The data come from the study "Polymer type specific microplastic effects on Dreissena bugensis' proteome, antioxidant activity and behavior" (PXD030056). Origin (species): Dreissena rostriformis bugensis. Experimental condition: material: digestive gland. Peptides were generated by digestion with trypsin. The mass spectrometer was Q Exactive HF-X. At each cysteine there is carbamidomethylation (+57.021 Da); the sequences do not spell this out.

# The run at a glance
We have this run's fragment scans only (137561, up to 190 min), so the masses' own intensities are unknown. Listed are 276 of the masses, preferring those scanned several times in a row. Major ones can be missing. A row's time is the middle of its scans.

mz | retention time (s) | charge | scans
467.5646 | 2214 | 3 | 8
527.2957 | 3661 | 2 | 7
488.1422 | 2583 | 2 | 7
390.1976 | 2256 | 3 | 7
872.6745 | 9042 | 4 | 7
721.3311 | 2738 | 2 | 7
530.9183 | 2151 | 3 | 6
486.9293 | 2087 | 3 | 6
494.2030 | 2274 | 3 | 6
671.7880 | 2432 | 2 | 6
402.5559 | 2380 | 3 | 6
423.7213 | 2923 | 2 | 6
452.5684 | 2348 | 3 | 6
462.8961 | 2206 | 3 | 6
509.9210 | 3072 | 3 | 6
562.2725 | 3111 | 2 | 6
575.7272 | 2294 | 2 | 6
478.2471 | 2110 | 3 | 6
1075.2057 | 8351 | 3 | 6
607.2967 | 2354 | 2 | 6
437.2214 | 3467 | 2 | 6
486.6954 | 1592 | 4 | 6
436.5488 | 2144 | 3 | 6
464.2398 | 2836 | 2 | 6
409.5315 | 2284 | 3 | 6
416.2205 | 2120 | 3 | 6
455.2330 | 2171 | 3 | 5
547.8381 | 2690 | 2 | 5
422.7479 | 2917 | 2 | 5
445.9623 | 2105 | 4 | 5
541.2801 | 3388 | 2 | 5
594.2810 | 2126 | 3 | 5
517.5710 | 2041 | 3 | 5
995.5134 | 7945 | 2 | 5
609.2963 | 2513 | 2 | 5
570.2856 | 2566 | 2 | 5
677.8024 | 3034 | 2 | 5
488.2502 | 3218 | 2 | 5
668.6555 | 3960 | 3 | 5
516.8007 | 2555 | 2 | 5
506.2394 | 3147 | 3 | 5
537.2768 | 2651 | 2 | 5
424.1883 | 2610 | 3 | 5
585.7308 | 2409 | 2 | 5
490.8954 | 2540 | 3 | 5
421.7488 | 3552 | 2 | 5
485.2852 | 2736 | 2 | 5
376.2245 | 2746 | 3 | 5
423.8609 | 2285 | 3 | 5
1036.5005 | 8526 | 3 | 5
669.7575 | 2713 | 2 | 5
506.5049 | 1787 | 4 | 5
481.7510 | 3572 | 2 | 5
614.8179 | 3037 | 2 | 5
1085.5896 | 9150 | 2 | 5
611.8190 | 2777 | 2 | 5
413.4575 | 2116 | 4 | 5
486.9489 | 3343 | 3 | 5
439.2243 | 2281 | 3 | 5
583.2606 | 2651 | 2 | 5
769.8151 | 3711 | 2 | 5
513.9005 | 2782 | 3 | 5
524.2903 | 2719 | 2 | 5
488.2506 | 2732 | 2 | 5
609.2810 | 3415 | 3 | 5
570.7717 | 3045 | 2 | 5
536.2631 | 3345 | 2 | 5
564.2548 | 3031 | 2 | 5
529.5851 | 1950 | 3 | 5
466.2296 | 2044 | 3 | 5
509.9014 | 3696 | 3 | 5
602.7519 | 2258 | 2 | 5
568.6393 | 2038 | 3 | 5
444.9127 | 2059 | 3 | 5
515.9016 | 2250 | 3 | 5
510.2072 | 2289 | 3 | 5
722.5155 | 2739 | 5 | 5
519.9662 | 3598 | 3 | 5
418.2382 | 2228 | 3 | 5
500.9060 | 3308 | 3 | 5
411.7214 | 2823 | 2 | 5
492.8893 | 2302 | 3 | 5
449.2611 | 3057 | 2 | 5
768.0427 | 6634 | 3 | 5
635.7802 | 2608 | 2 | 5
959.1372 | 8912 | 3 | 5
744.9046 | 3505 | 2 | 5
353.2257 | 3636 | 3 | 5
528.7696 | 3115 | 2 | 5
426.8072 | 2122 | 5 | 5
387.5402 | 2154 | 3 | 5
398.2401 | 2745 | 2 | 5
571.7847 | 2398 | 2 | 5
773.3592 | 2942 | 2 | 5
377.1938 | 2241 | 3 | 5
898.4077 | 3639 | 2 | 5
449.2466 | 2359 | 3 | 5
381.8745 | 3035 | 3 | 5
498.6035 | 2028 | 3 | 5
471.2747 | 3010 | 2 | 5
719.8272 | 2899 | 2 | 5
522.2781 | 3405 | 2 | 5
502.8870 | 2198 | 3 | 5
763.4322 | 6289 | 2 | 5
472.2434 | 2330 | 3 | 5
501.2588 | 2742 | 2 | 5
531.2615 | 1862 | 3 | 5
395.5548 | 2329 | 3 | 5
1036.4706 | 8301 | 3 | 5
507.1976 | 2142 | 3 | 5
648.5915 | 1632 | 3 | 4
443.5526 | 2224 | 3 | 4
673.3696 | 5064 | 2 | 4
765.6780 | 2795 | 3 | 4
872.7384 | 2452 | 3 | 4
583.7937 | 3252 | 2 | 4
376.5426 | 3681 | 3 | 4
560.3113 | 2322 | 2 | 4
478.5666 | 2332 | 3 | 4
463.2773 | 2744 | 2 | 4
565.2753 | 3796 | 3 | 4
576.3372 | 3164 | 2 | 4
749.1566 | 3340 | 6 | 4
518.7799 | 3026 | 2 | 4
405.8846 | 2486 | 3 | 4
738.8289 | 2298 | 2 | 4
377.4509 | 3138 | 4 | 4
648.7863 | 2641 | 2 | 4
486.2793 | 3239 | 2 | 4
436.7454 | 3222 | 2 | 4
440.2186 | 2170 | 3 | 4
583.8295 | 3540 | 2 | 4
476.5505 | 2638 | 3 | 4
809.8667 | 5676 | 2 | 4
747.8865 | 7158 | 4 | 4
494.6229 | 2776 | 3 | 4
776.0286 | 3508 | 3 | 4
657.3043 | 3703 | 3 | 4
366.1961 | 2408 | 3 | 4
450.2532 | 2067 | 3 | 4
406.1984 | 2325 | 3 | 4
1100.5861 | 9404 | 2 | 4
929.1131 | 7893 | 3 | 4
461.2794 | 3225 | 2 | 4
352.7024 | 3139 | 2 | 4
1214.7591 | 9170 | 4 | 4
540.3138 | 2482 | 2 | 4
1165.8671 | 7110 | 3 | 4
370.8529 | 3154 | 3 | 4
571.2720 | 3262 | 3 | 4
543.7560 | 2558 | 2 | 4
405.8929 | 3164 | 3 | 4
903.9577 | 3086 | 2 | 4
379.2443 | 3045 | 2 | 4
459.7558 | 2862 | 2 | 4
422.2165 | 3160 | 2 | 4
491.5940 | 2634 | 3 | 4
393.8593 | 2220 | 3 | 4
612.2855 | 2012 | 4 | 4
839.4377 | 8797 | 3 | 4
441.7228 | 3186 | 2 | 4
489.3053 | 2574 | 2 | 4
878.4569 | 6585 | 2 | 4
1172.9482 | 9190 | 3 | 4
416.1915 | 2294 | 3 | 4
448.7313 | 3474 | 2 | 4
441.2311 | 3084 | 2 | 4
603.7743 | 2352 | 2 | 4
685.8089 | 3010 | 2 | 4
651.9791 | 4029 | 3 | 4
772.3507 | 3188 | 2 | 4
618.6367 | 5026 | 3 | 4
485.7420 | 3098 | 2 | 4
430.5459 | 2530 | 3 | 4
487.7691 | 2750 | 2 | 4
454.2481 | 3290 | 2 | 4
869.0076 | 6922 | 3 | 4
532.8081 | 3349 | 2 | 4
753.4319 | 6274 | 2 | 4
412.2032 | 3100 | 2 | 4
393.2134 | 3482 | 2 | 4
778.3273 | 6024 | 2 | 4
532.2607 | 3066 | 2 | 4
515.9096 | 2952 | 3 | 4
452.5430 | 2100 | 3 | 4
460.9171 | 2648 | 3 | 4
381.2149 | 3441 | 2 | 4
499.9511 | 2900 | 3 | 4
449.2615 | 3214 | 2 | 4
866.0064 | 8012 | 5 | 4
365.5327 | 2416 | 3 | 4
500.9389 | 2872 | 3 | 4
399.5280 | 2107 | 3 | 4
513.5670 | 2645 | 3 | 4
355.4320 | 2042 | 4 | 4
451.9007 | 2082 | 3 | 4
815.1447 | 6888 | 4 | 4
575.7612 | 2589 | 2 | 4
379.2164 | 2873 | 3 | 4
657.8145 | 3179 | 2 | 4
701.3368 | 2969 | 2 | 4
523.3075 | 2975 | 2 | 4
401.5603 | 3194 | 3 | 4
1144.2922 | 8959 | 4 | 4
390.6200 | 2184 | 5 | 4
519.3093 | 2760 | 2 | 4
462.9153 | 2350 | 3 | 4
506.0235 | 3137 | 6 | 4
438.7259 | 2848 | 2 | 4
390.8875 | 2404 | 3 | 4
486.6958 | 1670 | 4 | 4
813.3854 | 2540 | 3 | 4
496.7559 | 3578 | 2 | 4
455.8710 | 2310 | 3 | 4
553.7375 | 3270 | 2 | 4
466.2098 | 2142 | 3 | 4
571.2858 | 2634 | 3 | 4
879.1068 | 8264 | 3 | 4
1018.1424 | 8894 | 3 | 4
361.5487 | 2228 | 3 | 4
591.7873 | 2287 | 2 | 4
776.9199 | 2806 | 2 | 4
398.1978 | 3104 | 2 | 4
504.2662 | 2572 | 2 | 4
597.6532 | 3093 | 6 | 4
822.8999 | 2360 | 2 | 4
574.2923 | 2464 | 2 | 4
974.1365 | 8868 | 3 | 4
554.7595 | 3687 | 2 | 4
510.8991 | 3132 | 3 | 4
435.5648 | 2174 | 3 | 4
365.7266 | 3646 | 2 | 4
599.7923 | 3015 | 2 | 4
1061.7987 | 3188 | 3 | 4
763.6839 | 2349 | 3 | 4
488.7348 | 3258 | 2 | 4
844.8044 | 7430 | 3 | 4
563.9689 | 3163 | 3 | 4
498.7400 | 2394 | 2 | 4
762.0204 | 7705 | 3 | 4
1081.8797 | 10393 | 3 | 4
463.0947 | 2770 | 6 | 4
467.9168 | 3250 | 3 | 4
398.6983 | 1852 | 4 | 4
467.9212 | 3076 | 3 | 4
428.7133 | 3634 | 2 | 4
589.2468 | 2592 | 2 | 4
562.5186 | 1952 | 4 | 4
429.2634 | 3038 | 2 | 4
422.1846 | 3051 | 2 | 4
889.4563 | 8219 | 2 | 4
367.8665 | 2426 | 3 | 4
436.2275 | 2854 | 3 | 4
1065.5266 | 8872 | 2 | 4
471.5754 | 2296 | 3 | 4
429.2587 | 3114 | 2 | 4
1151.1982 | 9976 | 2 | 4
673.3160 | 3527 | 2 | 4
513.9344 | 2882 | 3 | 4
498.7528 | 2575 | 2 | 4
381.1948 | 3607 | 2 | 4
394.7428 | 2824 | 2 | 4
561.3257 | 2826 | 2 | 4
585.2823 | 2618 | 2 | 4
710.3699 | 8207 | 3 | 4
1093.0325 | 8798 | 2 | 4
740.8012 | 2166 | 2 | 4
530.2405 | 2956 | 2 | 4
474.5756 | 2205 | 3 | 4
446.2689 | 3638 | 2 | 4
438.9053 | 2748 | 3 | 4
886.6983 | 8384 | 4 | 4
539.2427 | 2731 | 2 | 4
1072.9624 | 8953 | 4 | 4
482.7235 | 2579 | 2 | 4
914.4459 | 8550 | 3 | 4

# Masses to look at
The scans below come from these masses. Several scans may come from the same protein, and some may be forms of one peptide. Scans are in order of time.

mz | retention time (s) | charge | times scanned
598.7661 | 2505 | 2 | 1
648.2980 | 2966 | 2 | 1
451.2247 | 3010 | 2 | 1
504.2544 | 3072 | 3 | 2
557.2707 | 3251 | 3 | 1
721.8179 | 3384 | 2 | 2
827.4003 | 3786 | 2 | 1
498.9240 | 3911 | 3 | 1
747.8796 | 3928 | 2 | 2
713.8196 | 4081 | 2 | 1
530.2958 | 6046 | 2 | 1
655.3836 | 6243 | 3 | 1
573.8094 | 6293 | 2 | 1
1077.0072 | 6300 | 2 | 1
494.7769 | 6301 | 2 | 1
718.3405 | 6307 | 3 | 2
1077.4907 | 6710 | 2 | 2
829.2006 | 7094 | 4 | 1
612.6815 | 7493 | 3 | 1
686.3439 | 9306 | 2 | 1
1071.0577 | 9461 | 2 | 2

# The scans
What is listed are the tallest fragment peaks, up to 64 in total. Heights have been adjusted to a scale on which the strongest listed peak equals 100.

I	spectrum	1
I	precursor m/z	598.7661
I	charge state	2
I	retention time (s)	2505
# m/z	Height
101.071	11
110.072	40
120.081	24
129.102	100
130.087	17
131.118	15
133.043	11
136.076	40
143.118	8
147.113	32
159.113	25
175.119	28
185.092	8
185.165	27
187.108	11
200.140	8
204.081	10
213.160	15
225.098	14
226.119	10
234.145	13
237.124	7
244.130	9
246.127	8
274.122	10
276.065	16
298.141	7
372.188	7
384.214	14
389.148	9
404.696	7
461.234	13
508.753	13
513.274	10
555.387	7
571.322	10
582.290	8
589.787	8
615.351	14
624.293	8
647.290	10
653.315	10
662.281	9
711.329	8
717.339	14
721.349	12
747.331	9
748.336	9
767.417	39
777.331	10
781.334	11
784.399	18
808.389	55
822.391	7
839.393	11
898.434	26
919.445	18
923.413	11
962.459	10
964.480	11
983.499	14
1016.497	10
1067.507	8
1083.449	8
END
First choice: ICDPSYAQDK
Reliability: very high, 99%
What each peak is: 129.10 [y1-18]; 808.39 [y7]; 136.08 [imm(Y)]; 147.11 [y1]; 130.09 [y1-17]; 461.23 [y4]; 133.04 [imm(C(cam))]; 101.07 [imm(Q)]; 923.41 [y8]; 274.12 [b2]; 244.13 [y2-18]; 662.28 [int PSYAQD]; 389.15 [b3]; 711.33 [y6]; 624.29 [y5]; 246.13 [a2]; 1083.45 [y9]; 404.70 [y7(2+)]; 372.19 [y3-18]

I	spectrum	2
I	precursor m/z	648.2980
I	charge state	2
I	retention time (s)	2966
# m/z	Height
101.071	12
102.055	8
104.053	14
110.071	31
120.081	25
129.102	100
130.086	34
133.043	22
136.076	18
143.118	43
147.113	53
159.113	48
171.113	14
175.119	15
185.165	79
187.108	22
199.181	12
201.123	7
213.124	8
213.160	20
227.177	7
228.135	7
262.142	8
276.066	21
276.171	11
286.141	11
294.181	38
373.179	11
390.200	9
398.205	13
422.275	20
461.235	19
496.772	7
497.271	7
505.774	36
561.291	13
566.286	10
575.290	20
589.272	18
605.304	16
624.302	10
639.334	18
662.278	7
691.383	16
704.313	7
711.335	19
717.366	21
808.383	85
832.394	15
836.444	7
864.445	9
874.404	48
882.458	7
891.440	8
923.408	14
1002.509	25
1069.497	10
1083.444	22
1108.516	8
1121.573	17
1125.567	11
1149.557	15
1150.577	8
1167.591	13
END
Compared with scan 1, the neutral mass is about 99.06 Da heavier. Shared peaks include scan 1's y1, y4, y5, y6, y7, y8 and y9.
First choice: VICDPSYAQDK
Reliability: very high, 99%
What each peak is: 129.10 [y1-18]; 808.38 [y7]; 185.17 [a2]; 147.11 [y1]; 130.09 [y1-17]; 133.04 [imm(C(cam))]; 1083.44 [y9]; 213.16 [b2]; 461.24 [y4]; 711.34 [y6]; 136.08 [imm(Y)]; 923.41 [y8]; 101.07 [imm(Q)]; 373.18 [y3-17]; 624.30 [y5]; 390.20 [y3]; 262.14 [y2]; 662.28 [int PSYAQD]

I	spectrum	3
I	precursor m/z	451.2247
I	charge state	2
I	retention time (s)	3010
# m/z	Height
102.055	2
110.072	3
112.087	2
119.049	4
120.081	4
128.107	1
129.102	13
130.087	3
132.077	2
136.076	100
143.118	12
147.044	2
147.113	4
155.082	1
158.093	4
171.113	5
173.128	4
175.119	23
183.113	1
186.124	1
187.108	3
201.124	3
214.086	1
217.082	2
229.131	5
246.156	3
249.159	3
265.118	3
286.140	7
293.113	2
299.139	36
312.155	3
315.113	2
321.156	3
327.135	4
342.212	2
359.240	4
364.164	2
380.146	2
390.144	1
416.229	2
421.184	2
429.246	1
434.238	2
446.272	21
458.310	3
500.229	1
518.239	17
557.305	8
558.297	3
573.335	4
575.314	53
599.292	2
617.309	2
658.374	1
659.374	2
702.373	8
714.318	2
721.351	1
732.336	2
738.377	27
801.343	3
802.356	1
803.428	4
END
First choice: YYESLAR
Reliability: very high, 99%
What each peak is: 136.08 [imm(Y)]; 575.31 [y5]; 299.14 [a2]; 738.38 [y6]; 175.12 [y1]; 446.27 [y4]; 557.31 [y5-18]; 229.13 [y2-17]; 359.24 [y3]; 173.13 [int SL-28]; 158.09 [y1-17]; 327.14 [b2]; 201.12 [int SL]; 246.16 [y2]; 265.12 [int YE-28]; 217.08 [int ES]; 342.21 [y3-17]; 293.11 [int YE]; 102.06 [imm(E)]; 380.15 [int YES]; 112.09 [imm(R-17)]; 183.11 [int SL-18]; 429.25 [y4-17]; 721.35 [y6-17]

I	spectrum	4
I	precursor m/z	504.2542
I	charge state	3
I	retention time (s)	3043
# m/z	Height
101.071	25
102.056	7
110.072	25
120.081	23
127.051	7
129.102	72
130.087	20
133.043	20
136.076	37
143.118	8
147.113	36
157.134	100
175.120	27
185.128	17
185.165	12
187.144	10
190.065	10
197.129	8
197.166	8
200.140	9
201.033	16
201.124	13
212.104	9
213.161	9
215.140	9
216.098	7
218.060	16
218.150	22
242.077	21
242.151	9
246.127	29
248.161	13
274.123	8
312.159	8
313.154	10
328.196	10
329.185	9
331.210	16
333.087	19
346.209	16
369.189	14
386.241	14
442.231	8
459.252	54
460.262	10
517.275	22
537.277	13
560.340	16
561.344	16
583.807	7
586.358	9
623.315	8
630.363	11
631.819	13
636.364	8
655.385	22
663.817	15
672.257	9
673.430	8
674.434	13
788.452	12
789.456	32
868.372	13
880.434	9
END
First choice: AICIM[Oxidation]NHPVPNTK
Reliability: very high, 99%
What each peak is: 157.13 [a2]; 129.10 [y1-18]; 459.25 [y4]; 147.11 [y1]; 110.07 [imm(H)]; 655.39 [y6]; 133.04 [imm(C(cam))]; 130.09 [y1-17]; 185.13 [b2]; 663.82 [y11(2+)]; 248.16 [y2]; 631.82 [y11-64(2+)]; 328.20 [y6(2+)]; 442.23 [y4-17]; 583.81 [y10(2+)]

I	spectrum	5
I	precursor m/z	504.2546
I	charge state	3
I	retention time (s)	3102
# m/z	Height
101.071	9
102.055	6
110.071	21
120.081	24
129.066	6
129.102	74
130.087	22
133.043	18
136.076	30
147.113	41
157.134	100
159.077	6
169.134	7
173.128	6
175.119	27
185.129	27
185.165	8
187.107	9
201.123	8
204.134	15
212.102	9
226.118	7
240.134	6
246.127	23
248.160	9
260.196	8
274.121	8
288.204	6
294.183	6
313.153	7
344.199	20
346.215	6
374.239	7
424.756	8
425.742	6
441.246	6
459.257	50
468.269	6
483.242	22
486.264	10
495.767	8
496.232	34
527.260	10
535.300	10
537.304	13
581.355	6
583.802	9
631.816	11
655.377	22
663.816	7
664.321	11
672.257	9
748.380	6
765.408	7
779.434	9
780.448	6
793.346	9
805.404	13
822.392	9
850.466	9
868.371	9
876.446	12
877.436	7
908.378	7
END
Same precursor as scan 4. Shared peaks include that scan's b2, y1, y2, y4, y6, y10(2+) and y11(2+).
First choice: AICIM[Oxidation]NHPVPNTK
Reliability: very high, 99%
What each peak is: 157.13 [a2]; 129.10 [y1-18]; 459.26 [y4]; 147.11 [y1]; 185.13 [b2]; 655.38 [y6]; 130.09 [y1-17]; 110.07 [imm(H)]; 133.04 [imm(C(cam))]; 631.82 [y11-64(2+)]; 664.32 [y11(2+) isotope]; 527.26 [y9(2+)]; 583.80 [y10(2+)]; 248.16 [y2]; 663.82 [y11(2+)]; 313.15 [int PNT]; 441.25 [y4-18]; 294.18 [int PVP]

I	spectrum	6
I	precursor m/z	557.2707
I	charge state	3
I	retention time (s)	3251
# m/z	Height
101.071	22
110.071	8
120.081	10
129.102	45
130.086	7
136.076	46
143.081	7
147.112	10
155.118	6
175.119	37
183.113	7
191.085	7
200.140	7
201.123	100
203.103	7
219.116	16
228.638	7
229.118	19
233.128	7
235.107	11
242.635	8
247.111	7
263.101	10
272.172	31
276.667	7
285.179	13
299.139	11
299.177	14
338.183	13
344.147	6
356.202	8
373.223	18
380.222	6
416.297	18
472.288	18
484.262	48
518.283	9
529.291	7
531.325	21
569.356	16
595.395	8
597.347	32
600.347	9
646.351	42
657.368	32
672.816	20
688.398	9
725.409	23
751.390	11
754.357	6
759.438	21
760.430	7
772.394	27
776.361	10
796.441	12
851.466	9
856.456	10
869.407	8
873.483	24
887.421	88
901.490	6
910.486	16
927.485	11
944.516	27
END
First choice: M[Oxidation]VICDPSYAQDKVK
Reliability: high, 90%
What each peak is: 136.08 [imm(Y)]; 129.10 [y1-18]; 101.07 [imm(Q)]; 219.12 [a2]; 147.11 [y1]; 688.40 [y6]; 518.28 [y9(2+)]; 851.47 [y7]; 130.09 [y1-17]; 183.11 [b2-64]; 247.11 [b2]
Probably co-isolated: ARQQLQANLDDLKR [z=3] - 175.12 [y1]; 356.20 [b3]; 416.30 [y3]; 484.26 [b4]; 531.33 [y4]; 597.35 [b5]; 646.35 [y5]; 725.41 [b6]; 759.44 [y6]; 796.44 [b7]; 873.48 [y7]; 910.49 [b8]; 944.52 [y8]

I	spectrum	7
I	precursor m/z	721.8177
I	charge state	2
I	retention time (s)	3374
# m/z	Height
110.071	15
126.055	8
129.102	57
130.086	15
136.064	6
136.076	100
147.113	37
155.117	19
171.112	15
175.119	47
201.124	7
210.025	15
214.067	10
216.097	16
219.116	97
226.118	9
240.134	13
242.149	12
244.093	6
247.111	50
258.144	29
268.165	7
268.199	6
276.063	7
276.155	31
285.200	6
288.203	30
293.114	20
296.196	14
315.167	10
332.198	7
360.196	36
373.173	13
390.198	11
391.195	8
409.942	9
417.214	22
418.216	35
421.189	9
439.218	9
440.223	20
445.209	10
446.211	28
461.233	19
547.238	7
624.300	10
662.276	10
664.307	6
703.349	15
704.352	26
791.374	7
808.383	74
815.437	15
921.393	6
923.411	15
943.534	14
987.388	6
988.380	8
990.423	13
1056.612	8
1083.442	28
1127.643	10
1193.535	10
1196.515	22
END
Compared with scan 6, this peptide measures about 227.17 Da lighter. The peaks in common include that scan's b2 and y1. Shifted by that mass: that scan's y6 to 461.23 (y4 here), y7 to 624.30 (y5 here).
First choice: M[Oxidation]VICDPSYAQDK
Reliability: very high, 99%
What each peak is: 136.08 [imm(Y)]; 219.12 [a2]; 808.38 [y7]; 129.10 [y1-18]; 247.11 [b2]; 147.11 [y1]; 360.20 [b3]; 1083.44 [y9]; 1196.52 [y10]; 461.23 [y4]; 130.09 [y1-17]; 923.41 [y8]; 296.20 [b3-64]; 373.17 [y3-17]; 390.20 [y3]; 662.28 [int PSYAQD]; 624.30 [y5]; 332.20 [a3]; 276.06 [int CD]; 244.09 [int QD]
Probably co-isolated: TNVALKENGVQLR [z=2] - 175.12 [y1]; 216.10 [b2]; 288.20 [y2]; 315.17 [b3]; 815.44 [y7]; 943.53 [y8]; 1056.61 [y9]

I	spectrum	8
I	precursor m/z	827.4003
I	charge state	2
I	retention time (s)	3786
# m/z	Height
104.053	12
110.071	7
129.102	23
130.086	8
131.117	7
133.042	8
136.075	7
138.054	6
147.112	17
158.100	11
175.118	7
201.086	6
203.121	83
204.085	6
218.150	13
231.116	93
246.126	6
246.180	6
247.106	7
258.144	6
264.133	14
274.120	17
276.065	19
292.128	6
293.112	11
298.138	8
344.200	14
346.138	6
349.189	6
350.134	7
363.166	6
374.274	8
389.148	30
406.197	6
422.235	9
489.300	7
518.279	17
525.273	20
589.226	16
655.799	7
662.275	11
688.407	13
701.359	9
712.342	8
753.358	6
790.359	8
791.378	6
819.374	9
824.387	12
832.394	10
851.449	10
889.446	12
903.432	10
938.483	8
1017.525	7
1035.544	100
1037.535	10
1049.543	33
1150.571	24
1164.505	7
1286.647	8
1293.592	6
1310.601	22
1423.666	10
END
Against scan 6, the neutral mass is about 16.00 Da lighter. The peaks in common include scan 6's y1, y6, y7 and y9(2+).
First choice: MVICDPSYAQDKVK
Reliability: very high, 99%
What each peak is: 1035.54 [y9]; 231.12 [b2]; 203.12 [a2]; 389.15 [int ICD]; 1150.57 [y10]; 129.10 [y1-18]; 1310.60 [y11]; 276.07 [int CD]; 518.28 [y9(2+)]; 274.12 [int IC]; 147.11 [y1]; 344.20 [b3]; 688.41 [y6]; 104.05 [imm(M)]; 662.28 [int PSYAQD]; 1423.67 [y12]; 851.45 [y7]; 374.27 [y3]; 133.04 [imm(C(cam))]; 130.09 [y1-17]; 938.48 [y8]; 712.34 [y12(2+)]; 489.30 [y4]; 136.08 [imm(Y)]; 655.80 [y11(2+)]; 1017.53 [y9-18]; 363.17 [int YAQ]; 1293.59 [y11-17]; 753.36 [y13-17(2+)]; 246.18 [y2]; 246.13 [int IC-28]

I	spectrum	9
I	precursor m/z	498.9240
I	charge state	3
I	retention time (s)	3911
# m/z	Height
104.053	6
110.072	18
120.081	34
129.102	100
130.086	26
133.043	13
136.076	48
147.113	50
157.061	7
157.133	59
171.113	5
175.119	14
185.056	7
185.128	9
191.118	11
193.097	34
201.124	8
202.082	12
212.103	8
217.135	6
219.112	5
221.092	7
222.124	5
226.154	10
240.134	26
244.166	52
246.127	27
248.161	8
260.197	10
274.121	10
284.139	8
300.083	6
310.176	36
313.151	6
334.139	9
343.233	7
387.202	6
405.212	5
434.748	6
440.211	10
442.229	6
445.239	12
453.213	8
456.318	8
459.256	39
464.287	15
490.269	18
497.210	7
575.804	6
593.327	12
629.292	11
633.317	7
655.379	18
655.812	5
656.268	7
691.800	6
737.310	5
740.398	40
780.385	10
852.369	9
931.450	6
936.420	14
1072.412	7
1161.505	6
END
Relative to scan 4, the neutral mass is about 15.99 Da lighter. Shared peaks include scan 4's b2, y1, y2, y4 and y6. Shifted by that mass, divided by the ion's charge: scan 4's y10(2+) to 575.80, y11(2+) to 655.81.
First choice: AICIMNHPVPNTK
Reliability: very high, 99%
What each peak is: 129.10 [y1-18]; 157.13 [a2]; 147.11 [y1]; 459.26 [y4]; 130.09 [y1-17]; 110.07 [imm(H)]; 655.38 [y6]; 133.04 [imm(C(cam))]; 185.13 [b2]; 248.16 [y2]; 313.15 [int PNT]; 442.23 [y4-17]; 104.05 [imm(M)]; 575.80 [y10(2+)]; 655.81 [y11(2+)]

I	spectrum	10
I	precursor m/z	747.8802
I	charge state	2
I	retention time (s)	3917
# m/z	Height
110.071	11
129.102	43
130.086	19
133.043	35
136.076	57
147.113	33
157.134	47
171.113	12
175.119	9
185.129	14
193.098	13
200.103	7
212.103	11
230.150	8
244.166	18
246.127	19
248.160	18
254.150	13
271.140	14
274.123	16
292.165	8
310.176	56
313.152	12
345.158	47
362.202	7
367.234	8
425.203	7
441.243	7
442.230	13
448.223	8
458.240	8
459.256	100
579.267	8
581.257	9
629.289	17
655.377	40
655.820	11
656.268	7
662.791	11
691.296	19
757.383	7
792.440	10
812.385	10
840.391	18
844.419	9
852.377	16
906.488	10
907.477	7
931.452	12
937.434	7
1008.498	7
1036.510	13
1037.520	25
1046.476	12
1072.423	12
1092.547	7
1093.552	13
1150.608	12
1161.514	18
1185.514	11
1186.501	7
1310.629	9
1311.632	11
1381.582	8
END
The same neutral mass as scan 9, in a different charge state and at about the same time. Recurring here: that scan's b2, y1, y2, y4, y6 and y11(2+).
First choice: AICIMNHPVPNTK
Reliability: very high, 99%
What each peak is: 459.26 [y4]; 345.16 [b3]; 157.13 [a2]; 129.10 [y1-18]; 655.38 [y6]; 133.04 [imm(C(cam))]; 147.11 [y1]; 1037.52 [y9]; 130.09 [y1-17]; 246.13 [int IC-28]; 248.16 [y2]; 840.39 [b7]; 274.12 [int IC]; 185.13 [b2]; 1036.51 [b9]; 442.23 [y4-17]; 313.15 [int PNT]; 1150.61 [y10]; 212.10 [int PN]; 110.07 [imm(H)]; 655.82 [y11(2+)]; 1311.63 [y11 isotope]; 812.39 [a7]; 906.49 [y8]; 792.44 [y7]; 1310.63 [y11]; 458.24 [b4]; 230.15 [y2-18]; 362.20 [y3]; 441.24 [y4-18]; 937.43 [b8]

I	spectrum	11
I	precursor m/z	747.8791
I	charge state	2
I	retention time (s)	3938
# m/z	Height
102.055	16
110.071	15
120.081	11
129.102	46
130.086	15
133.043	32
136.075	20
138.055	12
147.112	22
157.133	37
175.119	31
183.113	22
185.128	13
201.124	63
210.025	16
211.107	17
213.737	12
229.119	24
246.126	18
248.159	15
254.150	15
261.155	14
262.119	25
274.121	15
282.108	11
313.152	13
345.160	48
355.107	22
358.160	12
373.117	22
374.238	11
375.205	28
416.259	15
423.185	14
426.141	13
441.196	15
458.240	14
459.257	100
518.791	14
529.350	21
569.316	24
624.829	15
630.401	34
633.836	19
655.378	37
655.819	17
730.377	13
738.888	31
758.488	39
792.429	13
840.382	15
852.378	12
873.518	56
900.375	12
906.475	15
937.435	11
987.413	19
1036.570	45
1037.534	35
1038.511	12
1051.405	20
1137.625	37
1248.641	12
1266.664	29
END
The same precursor as scan 10 and at about the same time. The peaks in common include that scan's b8, y1, y2, y4, y6, y7, y8 and y11(2+).
First choice: AICIMNHPVPNTK
Reliability: very high, 99%
What each peak is: 459.26 [y4]; 345.16 [b3]; 129.10 [y1-18]; 157.13 [a2]; 655.38 [y6]; 133.04 [imm(C(cam))]; 147.11 [y1]; 655.82 [y11(2+)]; 840.38 [b7]; 906.48 [y8]; 248.16 [y2]; 110.07 [imm(H)]; 130.09 [y1-17]; 458.24 [b4]; 313.15 [int PNT]; 185.13 [b2]; 792.43 [y7]; 937.44 [b8]

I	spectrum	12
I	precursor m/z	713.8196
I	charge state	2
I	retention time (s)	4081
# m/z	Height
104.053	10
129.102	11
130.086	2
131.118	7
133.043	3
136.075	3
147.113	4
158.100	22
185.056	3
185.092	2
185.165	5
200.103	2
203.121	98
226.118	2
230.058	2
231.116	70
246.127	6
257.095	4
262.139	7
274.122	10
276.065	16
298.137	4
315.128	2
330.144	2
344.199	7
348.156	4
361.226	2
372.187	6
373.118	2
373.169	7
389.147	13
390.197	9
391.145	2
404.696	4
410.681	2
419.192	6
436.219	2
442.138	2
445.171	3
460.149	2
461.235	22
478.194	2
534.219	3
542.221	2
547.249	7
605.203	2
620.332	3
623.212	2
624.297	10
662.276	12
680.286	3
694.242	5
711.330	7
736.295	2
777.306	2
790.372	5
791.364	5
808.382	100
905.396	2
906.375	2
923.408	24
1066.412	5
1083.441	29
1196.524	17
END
Compared with scan 7, this peptide measures about 16.00 Da lighter. The peaks in common include scan 7's y1, y3, y4, y5, y7, y8, y9 and y10. Shifted by that mass: scan 7's b2 to 231.12, b3 to 344.20.
First choice: MVICDPSYAQDK
Reliability: very high, 99%
What each peak is: 808.38 [y7]; 203.12 [a2]; 231.12 [b2]; 1083.44 [y9]; 923.41 [y8]; 461.24 [y4]; 1196.52 [y10]; 276.07 [int CD]; 389.15 [int ICD]; 662.28 [int PSYAQD]; 129.10 [y1-18]; 274.12 [int IC]; 104.05 [imm(M)]; 624.30 [y5]; 390.20 [y3]; 373.17 [y3-17]; 547.25 [int PSYAQ]; 262.14 [y2]; 711.33 [y6]; 344.20 [b3]; 372.19 [y3-18]; 246.13 [int IC-28]; 419.19 [int PSYA]; 790.37 [y7-18]; 1066.41 [y9-17]; 348.16 [int PSY]; 147.11 [y1]; 404.70 [y7(2+)]; 133.04 [imm(C(cam))]; 136.08 [imm(Y)]; 185.09 [int PS]; 330.14 [int PSY-18]; 130.09 [y1-17]; 905.40 [y8-18]; 478.19 [int YAQD]; 906.38 [y8-17]; 315.13 [int AQD]; 542.22 [y9(2+)]; 373.12 [int CDP]; 460.15 [int CDPS]; 200.10 [int AQ]

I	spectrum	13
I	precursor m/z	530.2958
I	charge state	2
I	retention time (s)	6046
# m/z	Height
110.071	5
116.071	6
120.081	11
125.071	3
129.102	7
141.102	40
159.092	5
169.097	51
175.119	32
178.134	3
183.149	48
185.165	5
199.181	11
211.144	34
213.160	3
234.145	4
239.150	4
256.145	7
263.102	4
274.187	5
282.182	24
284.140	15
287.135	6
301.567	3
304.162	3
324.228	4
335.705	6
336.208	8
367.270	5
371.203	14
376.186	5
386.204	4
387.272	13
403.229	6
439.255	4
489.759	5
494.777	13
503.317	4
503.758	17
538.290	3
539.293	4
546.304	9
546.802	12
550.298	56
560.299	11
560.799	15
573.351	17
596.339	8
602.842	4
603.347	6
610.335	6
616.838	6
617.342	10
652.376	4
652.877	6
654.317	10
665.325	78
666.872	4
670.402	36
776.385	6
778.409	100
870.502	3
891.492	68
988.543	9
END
First choice: APLIDFVER
Reliability: very high, 99%
What each peak is: 778.41 [y6]; 665.33 [y5]; 891.49 [y7]; 550.30 [y4]; 169.10 [b2]; 183.15 [int PL-28]; 141.10 [a2]; 211.14 [int PL]; 175.12 [y1]; 282.18 [b3]; 494.78 [y8(2+)]; 120.08 [imm(F)]; 988.54 [y8]; 287.14 [y2-17]; 403.23 [y3]; 376.19 [int IDF]; 439.26 [int PLID]; 386.20 [y3-17]; 324.23 [int PLI]; 263.10 [int DF]; 304.16 [y2]

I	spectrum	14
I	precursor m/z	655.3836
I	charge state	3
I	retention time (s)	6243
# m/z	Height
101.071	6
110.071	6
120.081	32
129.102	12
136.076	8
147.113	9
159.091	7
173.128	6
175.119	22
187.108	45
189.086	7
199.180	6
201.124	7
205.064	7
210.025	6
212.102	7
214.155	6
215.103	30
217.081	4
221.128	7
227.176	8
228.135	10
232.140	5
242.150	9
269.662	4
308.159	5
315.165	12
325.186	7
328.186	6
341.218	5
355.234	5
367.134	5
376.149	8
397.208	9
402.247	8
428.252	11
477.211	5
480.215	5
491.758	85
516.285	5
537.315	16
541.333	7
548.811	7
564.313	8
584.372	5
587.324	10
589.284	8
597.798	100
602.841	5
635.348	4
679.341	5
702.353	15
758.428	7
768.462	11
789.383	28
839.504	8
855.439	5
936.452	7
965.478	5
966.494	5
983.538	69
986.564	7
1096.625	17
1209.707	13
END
First choice: DVLSVQIIIPQNQVNRK
Reliability: high, 90%
What each peak is: 983.54 [y8]; 187.11 [a2]; 215.10 [b2]; 1096.63 [y9]; 1209.71 [y10]; 129.10 [y1-18]; 315.17 [int SVQ]; 428.25 [int LSVQ]; 397.21 [b4-18]; 147.11 [y1]; 548.81 [y9(2+)]; 758.43 [y6]; 101.07 [imm(Q)]; 328.19 [b3]; 341.22 [int VQI]; 355.23 [int QII]

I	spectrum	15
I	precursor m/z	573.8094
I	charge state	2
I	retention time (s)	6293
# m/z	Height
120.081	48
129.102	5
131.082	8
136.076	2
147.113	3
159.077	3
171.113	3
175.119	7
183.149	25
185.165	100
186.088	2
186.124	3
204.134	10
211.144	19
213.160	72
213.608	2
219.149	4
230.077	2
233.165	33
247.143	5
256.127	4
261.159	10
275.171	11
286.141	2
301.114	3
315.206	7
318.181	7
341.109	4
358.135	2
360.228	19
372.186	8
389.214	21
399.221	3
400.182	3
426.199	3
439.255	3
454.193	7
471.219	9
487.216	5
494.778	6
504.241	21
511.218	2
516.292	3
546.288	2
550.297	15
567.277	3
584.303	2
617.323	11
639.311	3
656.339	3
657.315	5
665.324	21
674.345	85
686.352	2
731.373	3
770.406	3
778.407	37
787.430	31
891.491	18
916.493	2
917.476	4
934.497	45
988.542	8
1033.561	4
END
Against scan 13, the neutral mass is about 87.03 Da heavier. Shared peaks include that scan's y1, y4, y5, y6, y7, y8 and y8(2+). Moved by the same mass: that scan's b2 to 256.13 (b3 here).
First choice: SAPLIDFVER
Reliability: very high, 99%
What each peak is: 120.08 [imm(F)]; 778.41 [y6]; 665.32 [y5]; 891.49 [y7]; 550.30 [y4]; 988.54 [y8]; 131.08 [a2]; 175.12 [y1]; 494.78 [y8(2+)]; 256.13 [b3]; 159.08 [b2]; 439.26 [int PLID]
Probably co-isolated: LVFLGLDNAGK [z=2] - 147.11 [y1]; 204.13 [y2]; 213.16 [b2]; 275.17 [y3]; 360.23 [b3]; 389.21 [y4]; 504.24 [y5]; 617.32 [y6]; 674.35 [y7]; 787.43 [y8]; 934.50 [y9]; 1033.56 [y10]

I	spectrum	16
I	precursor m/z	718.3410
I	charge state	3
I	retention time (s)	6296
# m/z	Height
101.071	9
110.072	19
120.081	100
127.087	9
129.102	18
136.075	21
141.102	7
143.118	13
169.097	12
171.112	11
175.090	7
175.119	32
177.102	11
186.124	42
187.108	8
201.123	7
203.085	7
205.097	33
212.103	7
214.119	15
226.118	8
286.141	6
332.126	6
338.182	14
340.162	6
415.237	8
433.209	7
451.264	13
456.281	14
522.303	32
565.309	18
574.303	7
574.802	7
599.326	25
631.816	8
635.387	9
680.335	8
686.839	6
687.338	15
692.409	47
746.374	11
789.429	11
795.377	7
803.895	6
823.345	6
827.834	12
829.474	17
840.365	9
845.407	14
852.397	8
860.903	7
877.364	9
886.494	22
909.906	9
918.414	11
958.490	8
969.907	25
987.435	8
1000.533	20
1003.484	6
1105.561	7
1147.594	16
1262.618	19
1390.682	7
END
First choice: FGLDDNTQDFNGHGIALYR
Reliability: very high, 99%
What each peak is: 120.08 [imm(F)]; 692.41 [y6]; 205.10 [b2]; 522.30 [y4]; 175.12 [y1]; 886.49 [y8]; 136.08 [imm(Y)]; 1000.53 [y9]; 1262.62 [y11]; 110.07 [imm(H)]; 829.47 [y7]; 1147.59 [y10]; 687.34 [y12-17(2+)]; 338.18 [y2]; 143.12 [int GL-28]; 451.26 [y3]; 918.41 [y16(2+)]; 746.37 [y13(2+)]; 177.10 [a2]; 171.11 [int GL]; 635.39 [y5]; 909.91 [y16-17(2+)]; 101.07 [imm(Q)]; 631.82 [y11(2+)]; 852.40 [y15-17(2+)]; 415.24 [y7(2+)]; 860.90 [y15(2+)]; 574.80 [y10(2+) isotope]; 433.21 [b4]; 574.30 [y10(2+)]; 1390.68 [y12]; 286.14 [int GLD]; 686.84 [y12-18(2+)]; 1003.48 [y18(2+)]

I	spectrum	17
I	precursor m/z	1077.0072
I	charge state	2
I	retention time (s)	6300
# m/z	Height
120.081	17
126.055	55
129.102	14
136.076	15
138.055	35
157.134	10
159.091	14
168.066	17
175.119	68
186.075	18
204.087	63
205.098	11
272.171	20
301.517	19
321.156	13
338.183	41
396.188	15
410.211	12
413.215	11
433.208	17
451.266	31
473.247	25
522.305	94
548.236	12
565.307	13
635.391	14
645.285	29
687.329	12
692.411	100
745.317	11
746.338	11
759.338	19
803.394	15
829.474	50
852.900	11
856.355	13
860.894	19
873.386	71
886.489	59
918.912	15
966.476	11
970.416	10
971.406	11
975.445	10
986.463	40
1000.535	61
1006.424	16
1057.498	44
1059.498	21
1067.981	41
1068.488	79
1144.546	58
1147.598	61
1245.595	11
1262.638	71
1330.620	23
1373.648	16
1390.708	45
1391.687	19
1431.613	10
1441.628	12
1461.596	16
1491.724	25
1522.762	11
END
Same neutral mass as scan 16, in a different charge state and at about the same time. Recurring here: that scan's y6, y7, y8, y9, y10, y11, y12 and y15(2+).
First choice: FGLDDNTQDFNGHGIALYR
Reliability: very high, 99%
What each peak is: 692.41 [y6]; 522.31 [y4]; 1068.49 [precursor-17(2+)]; 873.39 [b8-18]; 1262.64 [y11]; 175.12 [y1]; 1147.60 [y10]; 1000.54 [y9]; 886.49 [y8]; 829.47 [y7]; 1390.71 [y12]; 338.18 [y2]; 451.27 [y3]; 1491.72 [y13]; 860.89 [y15(2+)]; 433.21 [b4]; 120.08 [imm(F)]; 1006.42 [b9]; 1461.60 [b13]; 1373.65 [y12-17]; 136.08 [imm(Y)]; 803.39 [y14(2+)]; 635.39 [y5]; 321.16 [y2-17]; 548.24 [b5]; 687.33 [y12-17(2+)]; 745.32 [b7-18]; 1245.60 [y11-17]; 205.10 [b2]

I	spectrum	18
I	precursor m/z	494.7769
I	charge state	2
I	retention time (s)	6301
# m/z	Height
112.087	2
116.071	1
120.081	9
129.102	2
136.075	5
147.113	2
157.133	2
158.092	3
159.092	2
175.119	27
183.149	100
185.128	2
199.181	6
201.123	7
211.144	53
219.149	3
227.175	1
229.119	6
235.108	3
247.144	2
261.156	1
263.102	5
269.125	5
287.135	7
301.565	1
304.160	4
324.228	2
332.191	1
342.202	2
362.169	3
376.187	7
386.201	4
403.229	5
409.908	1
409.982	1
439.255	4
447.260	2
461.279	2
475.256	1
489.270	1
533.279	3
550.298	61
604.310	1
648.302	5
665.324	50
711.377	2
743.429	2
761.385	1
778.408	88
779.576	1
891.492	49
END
Compared with scan 13, the neutral mass is about 71.04 Da lighter. Shared peaks include that scan's y1, y2, y3, y4, y5, y6 and y7. Moved by the same mass: that scan's b3 to 211.14 (b2 here).
First choice: PLIDFVER
Reliability: very high, 99%
What each peak is: 183.15 [a2]; 778.41 [y6]; 550.30 [y4]; 211.14 [b2]; 665.32 [y5]; 891.49 [y7]; 175.12 [y1]; 120.08 [imm(F)]; 287.14 [y2-17]; 376.19 [int IDF]; 201.12 [int ID-28]; 229.12 [int ID]; 199.18 [int LI-28]; 263.10 [int DF]; 403.23 [y3]; 648.30 [y5-17]; 304.16 [y2]; 439.26 [b4]; 386.20 [y3-17]; 362.17 [int DFV]; 219.15 [int FV-28]; 235.11 [int DF-28]; 158.09 [y1-17]; 342.20 [int LID]; 247.14 [int FV]; 324.23 [b3]; 112.09 [imm(R-17)]; 475.26 [int IDFV]; 761.39 [y6-17]; 489.27 [int LIDF]; 227.18 [int LI]

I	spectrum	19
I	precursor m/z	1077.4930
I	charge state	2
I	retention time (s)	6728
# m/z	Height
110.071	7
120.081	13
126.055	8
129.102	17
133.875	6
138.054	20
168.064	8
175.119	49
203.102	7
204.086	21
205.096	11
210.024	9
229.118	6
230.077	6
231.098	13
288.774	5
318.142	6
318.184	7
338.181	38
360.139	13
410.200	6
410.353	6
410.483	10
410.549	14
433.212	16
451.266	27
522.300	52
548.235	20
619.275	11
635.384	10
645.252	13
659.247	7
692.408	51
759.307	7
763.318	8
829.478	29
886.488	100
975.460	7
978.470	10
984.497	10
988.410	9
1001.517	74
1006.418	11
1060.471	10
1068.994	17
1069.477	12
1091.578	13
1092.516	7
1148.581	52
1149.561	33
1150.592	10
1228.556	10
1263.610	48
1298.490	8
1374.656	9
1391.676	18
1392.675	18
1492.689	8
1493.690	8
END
Compared with scan 16, the neutral mass is about 0.97 Da heavier. The peaks in common include that scan's y1, y2, y3, y4, y5, y6, y7 and y8. Shifted by that mass: scan 16's y9 to 1001.52, y10 to 1148.58, y11 to 1263.61, y12 to 1391.68.
First choice: FGLDDNTQDFN[Deamidated]GHGIALYR
Reliability: very high, 99%
What each peak is: 886.49 [y8]; 1001.52 [y9]; 1148.58 [y10]; 522.30 [y4]; 692.41 [y6]; 175.12 [y1]; 1263.61 [y11]; 338.18 [y2]; 829.48 [y7]; 451.27 [y3]; 548.24 [b5]; 1392.68 [y12 isotope]; 1391.68 [y12]; 1068.99 [precursor-17(2+)]; 433.21 [b4]; 645.25 [b6-17]; 120.08 [imm(F)]; 205.10 [b2]; 1006.42 [b9]; 635.38 [y5]; 984.50 [y9-17]; 988.41 [b9-18]; 1374.66 [y12-17]; 1493.69 [y13 isotope]; 1492.69 [y13]; 763.32 [b7]; 110.07 [imm(H)]; 975.46 [y17(2+)]; 318.18 [b3]; 230.08 [int DN]; 229.12 [int LD]

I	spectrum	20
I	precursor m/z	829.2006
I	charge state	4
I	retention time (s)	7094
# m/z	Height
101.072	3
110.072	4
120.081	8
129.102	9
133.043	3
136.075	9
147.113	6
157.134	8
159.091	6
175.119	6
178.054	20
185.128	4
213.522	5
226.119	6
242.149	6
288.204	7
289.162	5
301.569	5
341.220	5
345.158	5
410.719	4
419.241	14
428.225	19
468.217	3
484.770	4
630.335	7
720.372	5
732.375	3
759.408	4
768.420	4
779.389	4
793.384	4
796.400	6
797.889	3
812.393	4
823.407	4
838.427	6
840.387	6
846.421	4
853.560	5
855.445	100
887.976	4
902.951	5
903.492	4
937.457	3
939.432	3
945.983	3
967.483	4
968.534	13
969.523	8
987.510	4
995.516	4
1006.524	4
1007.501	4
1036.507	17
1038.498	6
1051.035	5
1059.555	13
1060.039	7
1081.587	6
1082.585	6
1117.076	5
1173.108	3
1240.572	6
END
First choice: AICIMNHPVPNTKDVLSVQIIIPQNQVNR isolated at M+2
Reliability: very high, 98%
What each peak is: 855.45 [y7]; 428.23 [y7(2+)]; 1036.51 [b9]; 968.53 [y8]; 1059.56 [b19(2+)]; 157.13 [a2]; 630.34 [y5]; 175.12 [y1]; 242.15 [int QI]; 796.40 [b14(2+)]; 226.12 [int PQ]; 840.39 [b7]; 838.43 [y7-17]; 1051.04 [b19-17(2+)]; 345.16 [b3]; 341.22 [int VQI]; 289.16 [y2]; 484.77 [y8(2+)]; 185.13 [b2]; 812.39 [a7]; 995.52 [b18(2+)]; 110.07 [imm(H)]; 133.04 [imm(C(cam))]; 101.07 [imm(Q)]; 945.98 [b17(2+)]

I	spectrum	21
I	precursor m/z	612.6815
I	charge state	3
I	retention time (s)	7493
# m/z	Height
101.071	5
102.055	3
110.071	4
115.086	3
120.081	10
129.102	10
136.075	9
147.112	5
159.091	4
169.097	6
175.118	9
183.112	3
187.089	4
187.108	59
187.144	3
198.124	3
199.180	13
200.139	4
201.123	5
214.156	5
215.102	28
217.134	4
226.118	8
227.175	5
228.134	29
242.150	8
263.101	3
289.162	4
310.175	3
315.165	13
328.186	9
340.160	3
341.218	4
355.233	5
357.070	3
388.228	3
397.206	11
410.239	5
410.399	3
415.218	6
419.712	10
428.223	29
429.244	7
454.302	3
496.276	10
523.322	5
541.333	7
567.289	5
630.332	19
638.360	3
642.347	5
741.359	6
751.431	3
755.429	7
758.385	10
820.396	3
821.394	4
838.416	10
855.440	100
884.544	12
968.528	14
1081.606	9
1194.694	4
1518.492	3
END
Relative to scan 14, this peptide measures about 128.11 Da lighter. Recurring here: that scan's b2 and b3. Moved by the same mass: scan 14's y6 to 630.33 (y5 here), y8 to 855.44 (y7 here), y9 to 968.53 (y8 here), y10 to 1081.61 (y9 here).
First choice: DVLSVQIIIPQNQVNR
Reliability: very high, 99%
What each peak is: 855.44 [y7]; 187.11 [a2]; 228.13 [int VQ]; 428.22 [y7(2+)]; 215.10 [b2]; 630.33 [y5]; 968.53 [y8]; 199.18 [int II-28]; 315.17 [int SVQ]; 397.21 [b4-18]; 838.42 [y7-17]; 419.71 [y7-17(2+)]; 496.28 [b5-18]; 758.39 [y6]; 328.19 [b3]; 175.12 [y1]; 1081.61 [y9]; 242.15 [int QI]; 226.12 [int PQ]; 755.43 [b7]; 415.22 [b4]; 741.36 [y6-17]; 214.16 [int QI-28]; 101.07 [imm(Q)]; 201.12 [int LS]; 355.23 [int QII]; 642.35 [b6]; 227.18 [int II]; 567.29 [int PQNQV]; 200.14 [int VQ-28]; 341.22 [int VQI]; 289.16 [y2]; 1194.69 [y10]; 340.16 [int PQN]; 183.11 [int LS-18]; 388.23 [y3]; 454.30 [int VQII]; 198.12 [int PQ-28]; 310.18 [b3-18]

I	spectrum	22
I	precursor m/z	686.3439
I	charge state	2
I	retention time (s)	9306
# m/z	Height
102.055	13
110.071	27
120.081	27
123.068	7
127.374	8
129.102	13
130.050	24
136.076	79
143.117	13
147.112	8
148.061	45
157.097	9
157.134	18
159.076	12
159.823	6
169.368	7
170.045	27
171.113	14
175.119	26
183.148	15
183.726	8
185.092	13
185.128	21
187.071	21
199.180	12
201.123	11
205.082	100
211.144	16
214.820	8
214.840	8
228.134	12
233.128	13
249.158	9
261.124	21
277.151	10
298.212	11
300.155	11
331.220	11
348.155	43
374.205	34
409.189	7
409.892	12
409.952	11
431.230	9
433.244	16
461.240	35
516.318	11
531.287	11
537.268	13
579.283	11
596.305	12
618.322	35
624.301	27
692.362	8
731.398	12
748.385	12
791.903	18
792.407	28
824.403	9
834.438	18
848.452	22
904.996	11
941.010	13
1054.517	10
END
First choice: SPYLYPLYGLGE
Reliability: very high, 99%
What each peak is: 205.08 [y2]; 136.08 [imm(Y)]; 148.06 [y1]; 348.16 [b3]; 461.24 [b4]; 374.21 [int PYL]; 624.30 [b5]; 130.05 [y1-18]; 187.07 [y2-18]; 834.44 [b7]; 433.24 [a4]; 102.06 [imm(E)]; 537.27 [int PYLY]; 185.09 [b2]; 228.13 [int GLG]; 596.31 [a5]; 748.39 [y7]; 300.16 [y3-18]; 1054.52 [b9]; 157.10 [a2]; 431.23 [int PLYG]

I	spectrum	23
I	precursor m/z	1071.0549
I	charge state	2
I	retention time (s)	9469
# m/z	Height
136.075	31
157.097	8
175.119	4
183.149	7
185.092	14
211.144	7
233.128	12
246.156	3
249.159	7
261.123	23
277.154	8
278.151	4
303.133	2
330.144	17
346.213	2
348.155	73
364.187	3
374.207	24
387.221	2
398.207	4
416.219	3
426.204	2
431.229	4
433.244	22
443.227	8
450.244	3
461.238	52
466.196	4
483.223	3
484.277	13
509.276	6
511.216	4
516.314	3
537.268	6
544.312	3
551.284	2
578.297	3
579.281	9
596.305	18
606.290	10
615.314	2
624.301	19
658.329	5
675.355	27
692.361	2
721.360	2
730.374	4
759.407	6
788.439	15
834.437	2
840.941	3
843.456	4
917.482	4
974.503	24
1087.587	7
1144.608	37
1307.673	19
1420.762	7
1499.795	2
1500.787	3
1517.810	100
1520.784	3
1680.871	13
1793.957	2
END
Relative to scan 22, the neutral mass is about 769.42 Da heavier. Recurring here: that scan's b2, b3, b4, b5 and b7. Shifted by that mass: scan 22's y1 to 917.48 (y8 here), y2 to 974.50 (y9 here), y7 to 1517.81 (y14 here).
First choice: SPYLYPLYGLGELPQGFAR
Reliability: very high, 99%
What each peak is: 1517.81 [y14]; 348.16 [b3]; 461.24 [b4]; 1144.61 [y11]; 136.08 [imm(Y)]; 675.36 [y6]; 974.50 [y9]; 374.21 [int PYL]; 261.12 [int PY]; 433.24 [a4]; 1307.67 [y12]; 624.30 [b5]; 596.31 [a5]; 330.14 [b3-18]; 788.44 [y7]; 185.09 [b2]; 1680.87 [y15]; 233.13 [int PY-28]; 606.29 [b5-18]; 443.23 [b4-18]; 277.15 [int YL]; 157.10 [a2]; 1087.59 [y10]; 211.14 [int PL]; 1420.76 [y13]; 183.15 [int PL-28]; 249.16 [int YL-28]; 537.27 [int PYLY]; 759.41 [y14(2+)]; 658.33 [y6-17]; 431.23 [int PLYG]; 917.48 [y8]; 175.12 [y1]; 450.24 [y4]; 1500.79 [y14-17]; 578.30 [y5]; 544.31 [int PLYGL]; 246.16 [y2]; 840.94 [y15(2+)]; 721.36 [b6]; 1793.96 [y16]; 834.44 [b7]; 1499.80 [y14-18]

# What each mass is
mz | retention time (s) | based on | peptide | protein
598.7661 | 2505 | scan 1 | ICDPSYAQDK | Rab GDP dissociation inhibitor (A0A9D4GSZ6)
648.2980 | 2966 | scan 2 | VICDPSYAQDK | Rab GDP dissociation inhibitor (A0A9D4GSZ6)
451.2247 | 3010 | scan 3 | YYESLAR | Rab GDP dissociation inhibitor (A0A9D4GSZ6)
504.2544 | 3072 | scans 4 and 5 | AICIM[Oxidation]NHPVPNTK | Rab GDP dissociation inhibitor (A0A9D4GSZ6)
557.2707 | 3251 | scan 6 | M[Oxidation]VICDPSYAQDKVK | Rab GDP dissociation inhibitor (A0A9D4GSZ6)
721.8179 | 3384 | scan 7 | M[Oxidation]VICDPSYAQDK | Rab GDP dissociation inhibitor (A0A9D4GSZ6)
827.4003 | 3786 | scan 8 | MVICDPSYAQDKVK | Rab GDP dissociation inhibitor (A0A9D4GSZ6)
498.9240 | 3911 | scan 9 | AICIMNHPVPNTK | Rab GDP dissociation inhibitor (A0A9D4GSZ6)
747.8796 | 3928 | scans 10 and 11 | AICIMNHPVPNTK | Rab GDP dissociation inhibitor (A0A9D4GSZ6)
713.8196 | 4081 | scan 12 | MVICDPSYAQDK | Rab GDP dissociation inhibitor (A0A9D4GSZ6)
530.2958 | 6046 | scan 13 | APLIDFVER | Rab GDP dissociation inhibitor (A0A9D4GSZ6)
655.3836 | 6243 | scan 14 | DVLSVQIIIPQNQVNRK | Rab GDP dissociation inhibitor (A0A9D4GSZ6)
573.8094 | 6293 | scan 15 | SAPLIDFVER | Rab GDP dissociation inhibitor (A0A9D4GSZ6)
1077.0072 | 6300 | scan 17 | FGLDDNTQDFNGHGIALYR | Rab GDP dissociation inhibitor (A0A9D4GSZ6)
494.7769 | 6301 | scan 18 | PLIDFVER | Rab GDP dissociation inhibitor (A0A9D4GSZ6)
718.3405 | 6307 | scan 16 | FGLDDNTQDFNGHGIALYR | Rab GDP dissociation inhibitor (A0A9D4GSZ6)
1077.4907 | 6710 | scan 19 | FGLDDNTQDFN[Deamidated]GHGIALYR | Rab GDP dissociation inhibitor (A0A9D4GSZ6)
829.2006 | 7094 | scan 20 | AICIMNHPVPNTKDVLSVQIIIPQNQVNR isolated at M+2 | Rab GDP dissociation inhibitor (A0A9D4GSZ6)
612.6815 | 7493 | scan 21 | DVLSVQIIIPQNQVNR | Rab GDP dissociation inhibitor (A0A9D4GSZ6)
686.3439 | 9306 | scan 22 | SPYLYPLYGLGE | Rab GDP dissociation inhibitor (A0A9D4GSZ6)
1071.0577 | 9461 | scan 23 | SPYLYPLYGLGELPQGFAR | Rab GDP dissociation inhibitor (A0A9D4GSZ6)

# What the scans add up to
- Scans 1, 2, 3, 4, 5, 6, 7, 8, 9, 10, 11, 12, 13, 14, 15, 16, 17, 18, 19, 20, 21, 22 and 23: 15 peptides of Rab GDP dissociation inhibitor (DPMN_121140, A0A9D4GSZ6, Dreissena polymorpha). These scans cover residues 175-193, 199-208, 212-218, 222-240, 280-293 and 301-330 of its 443 residues.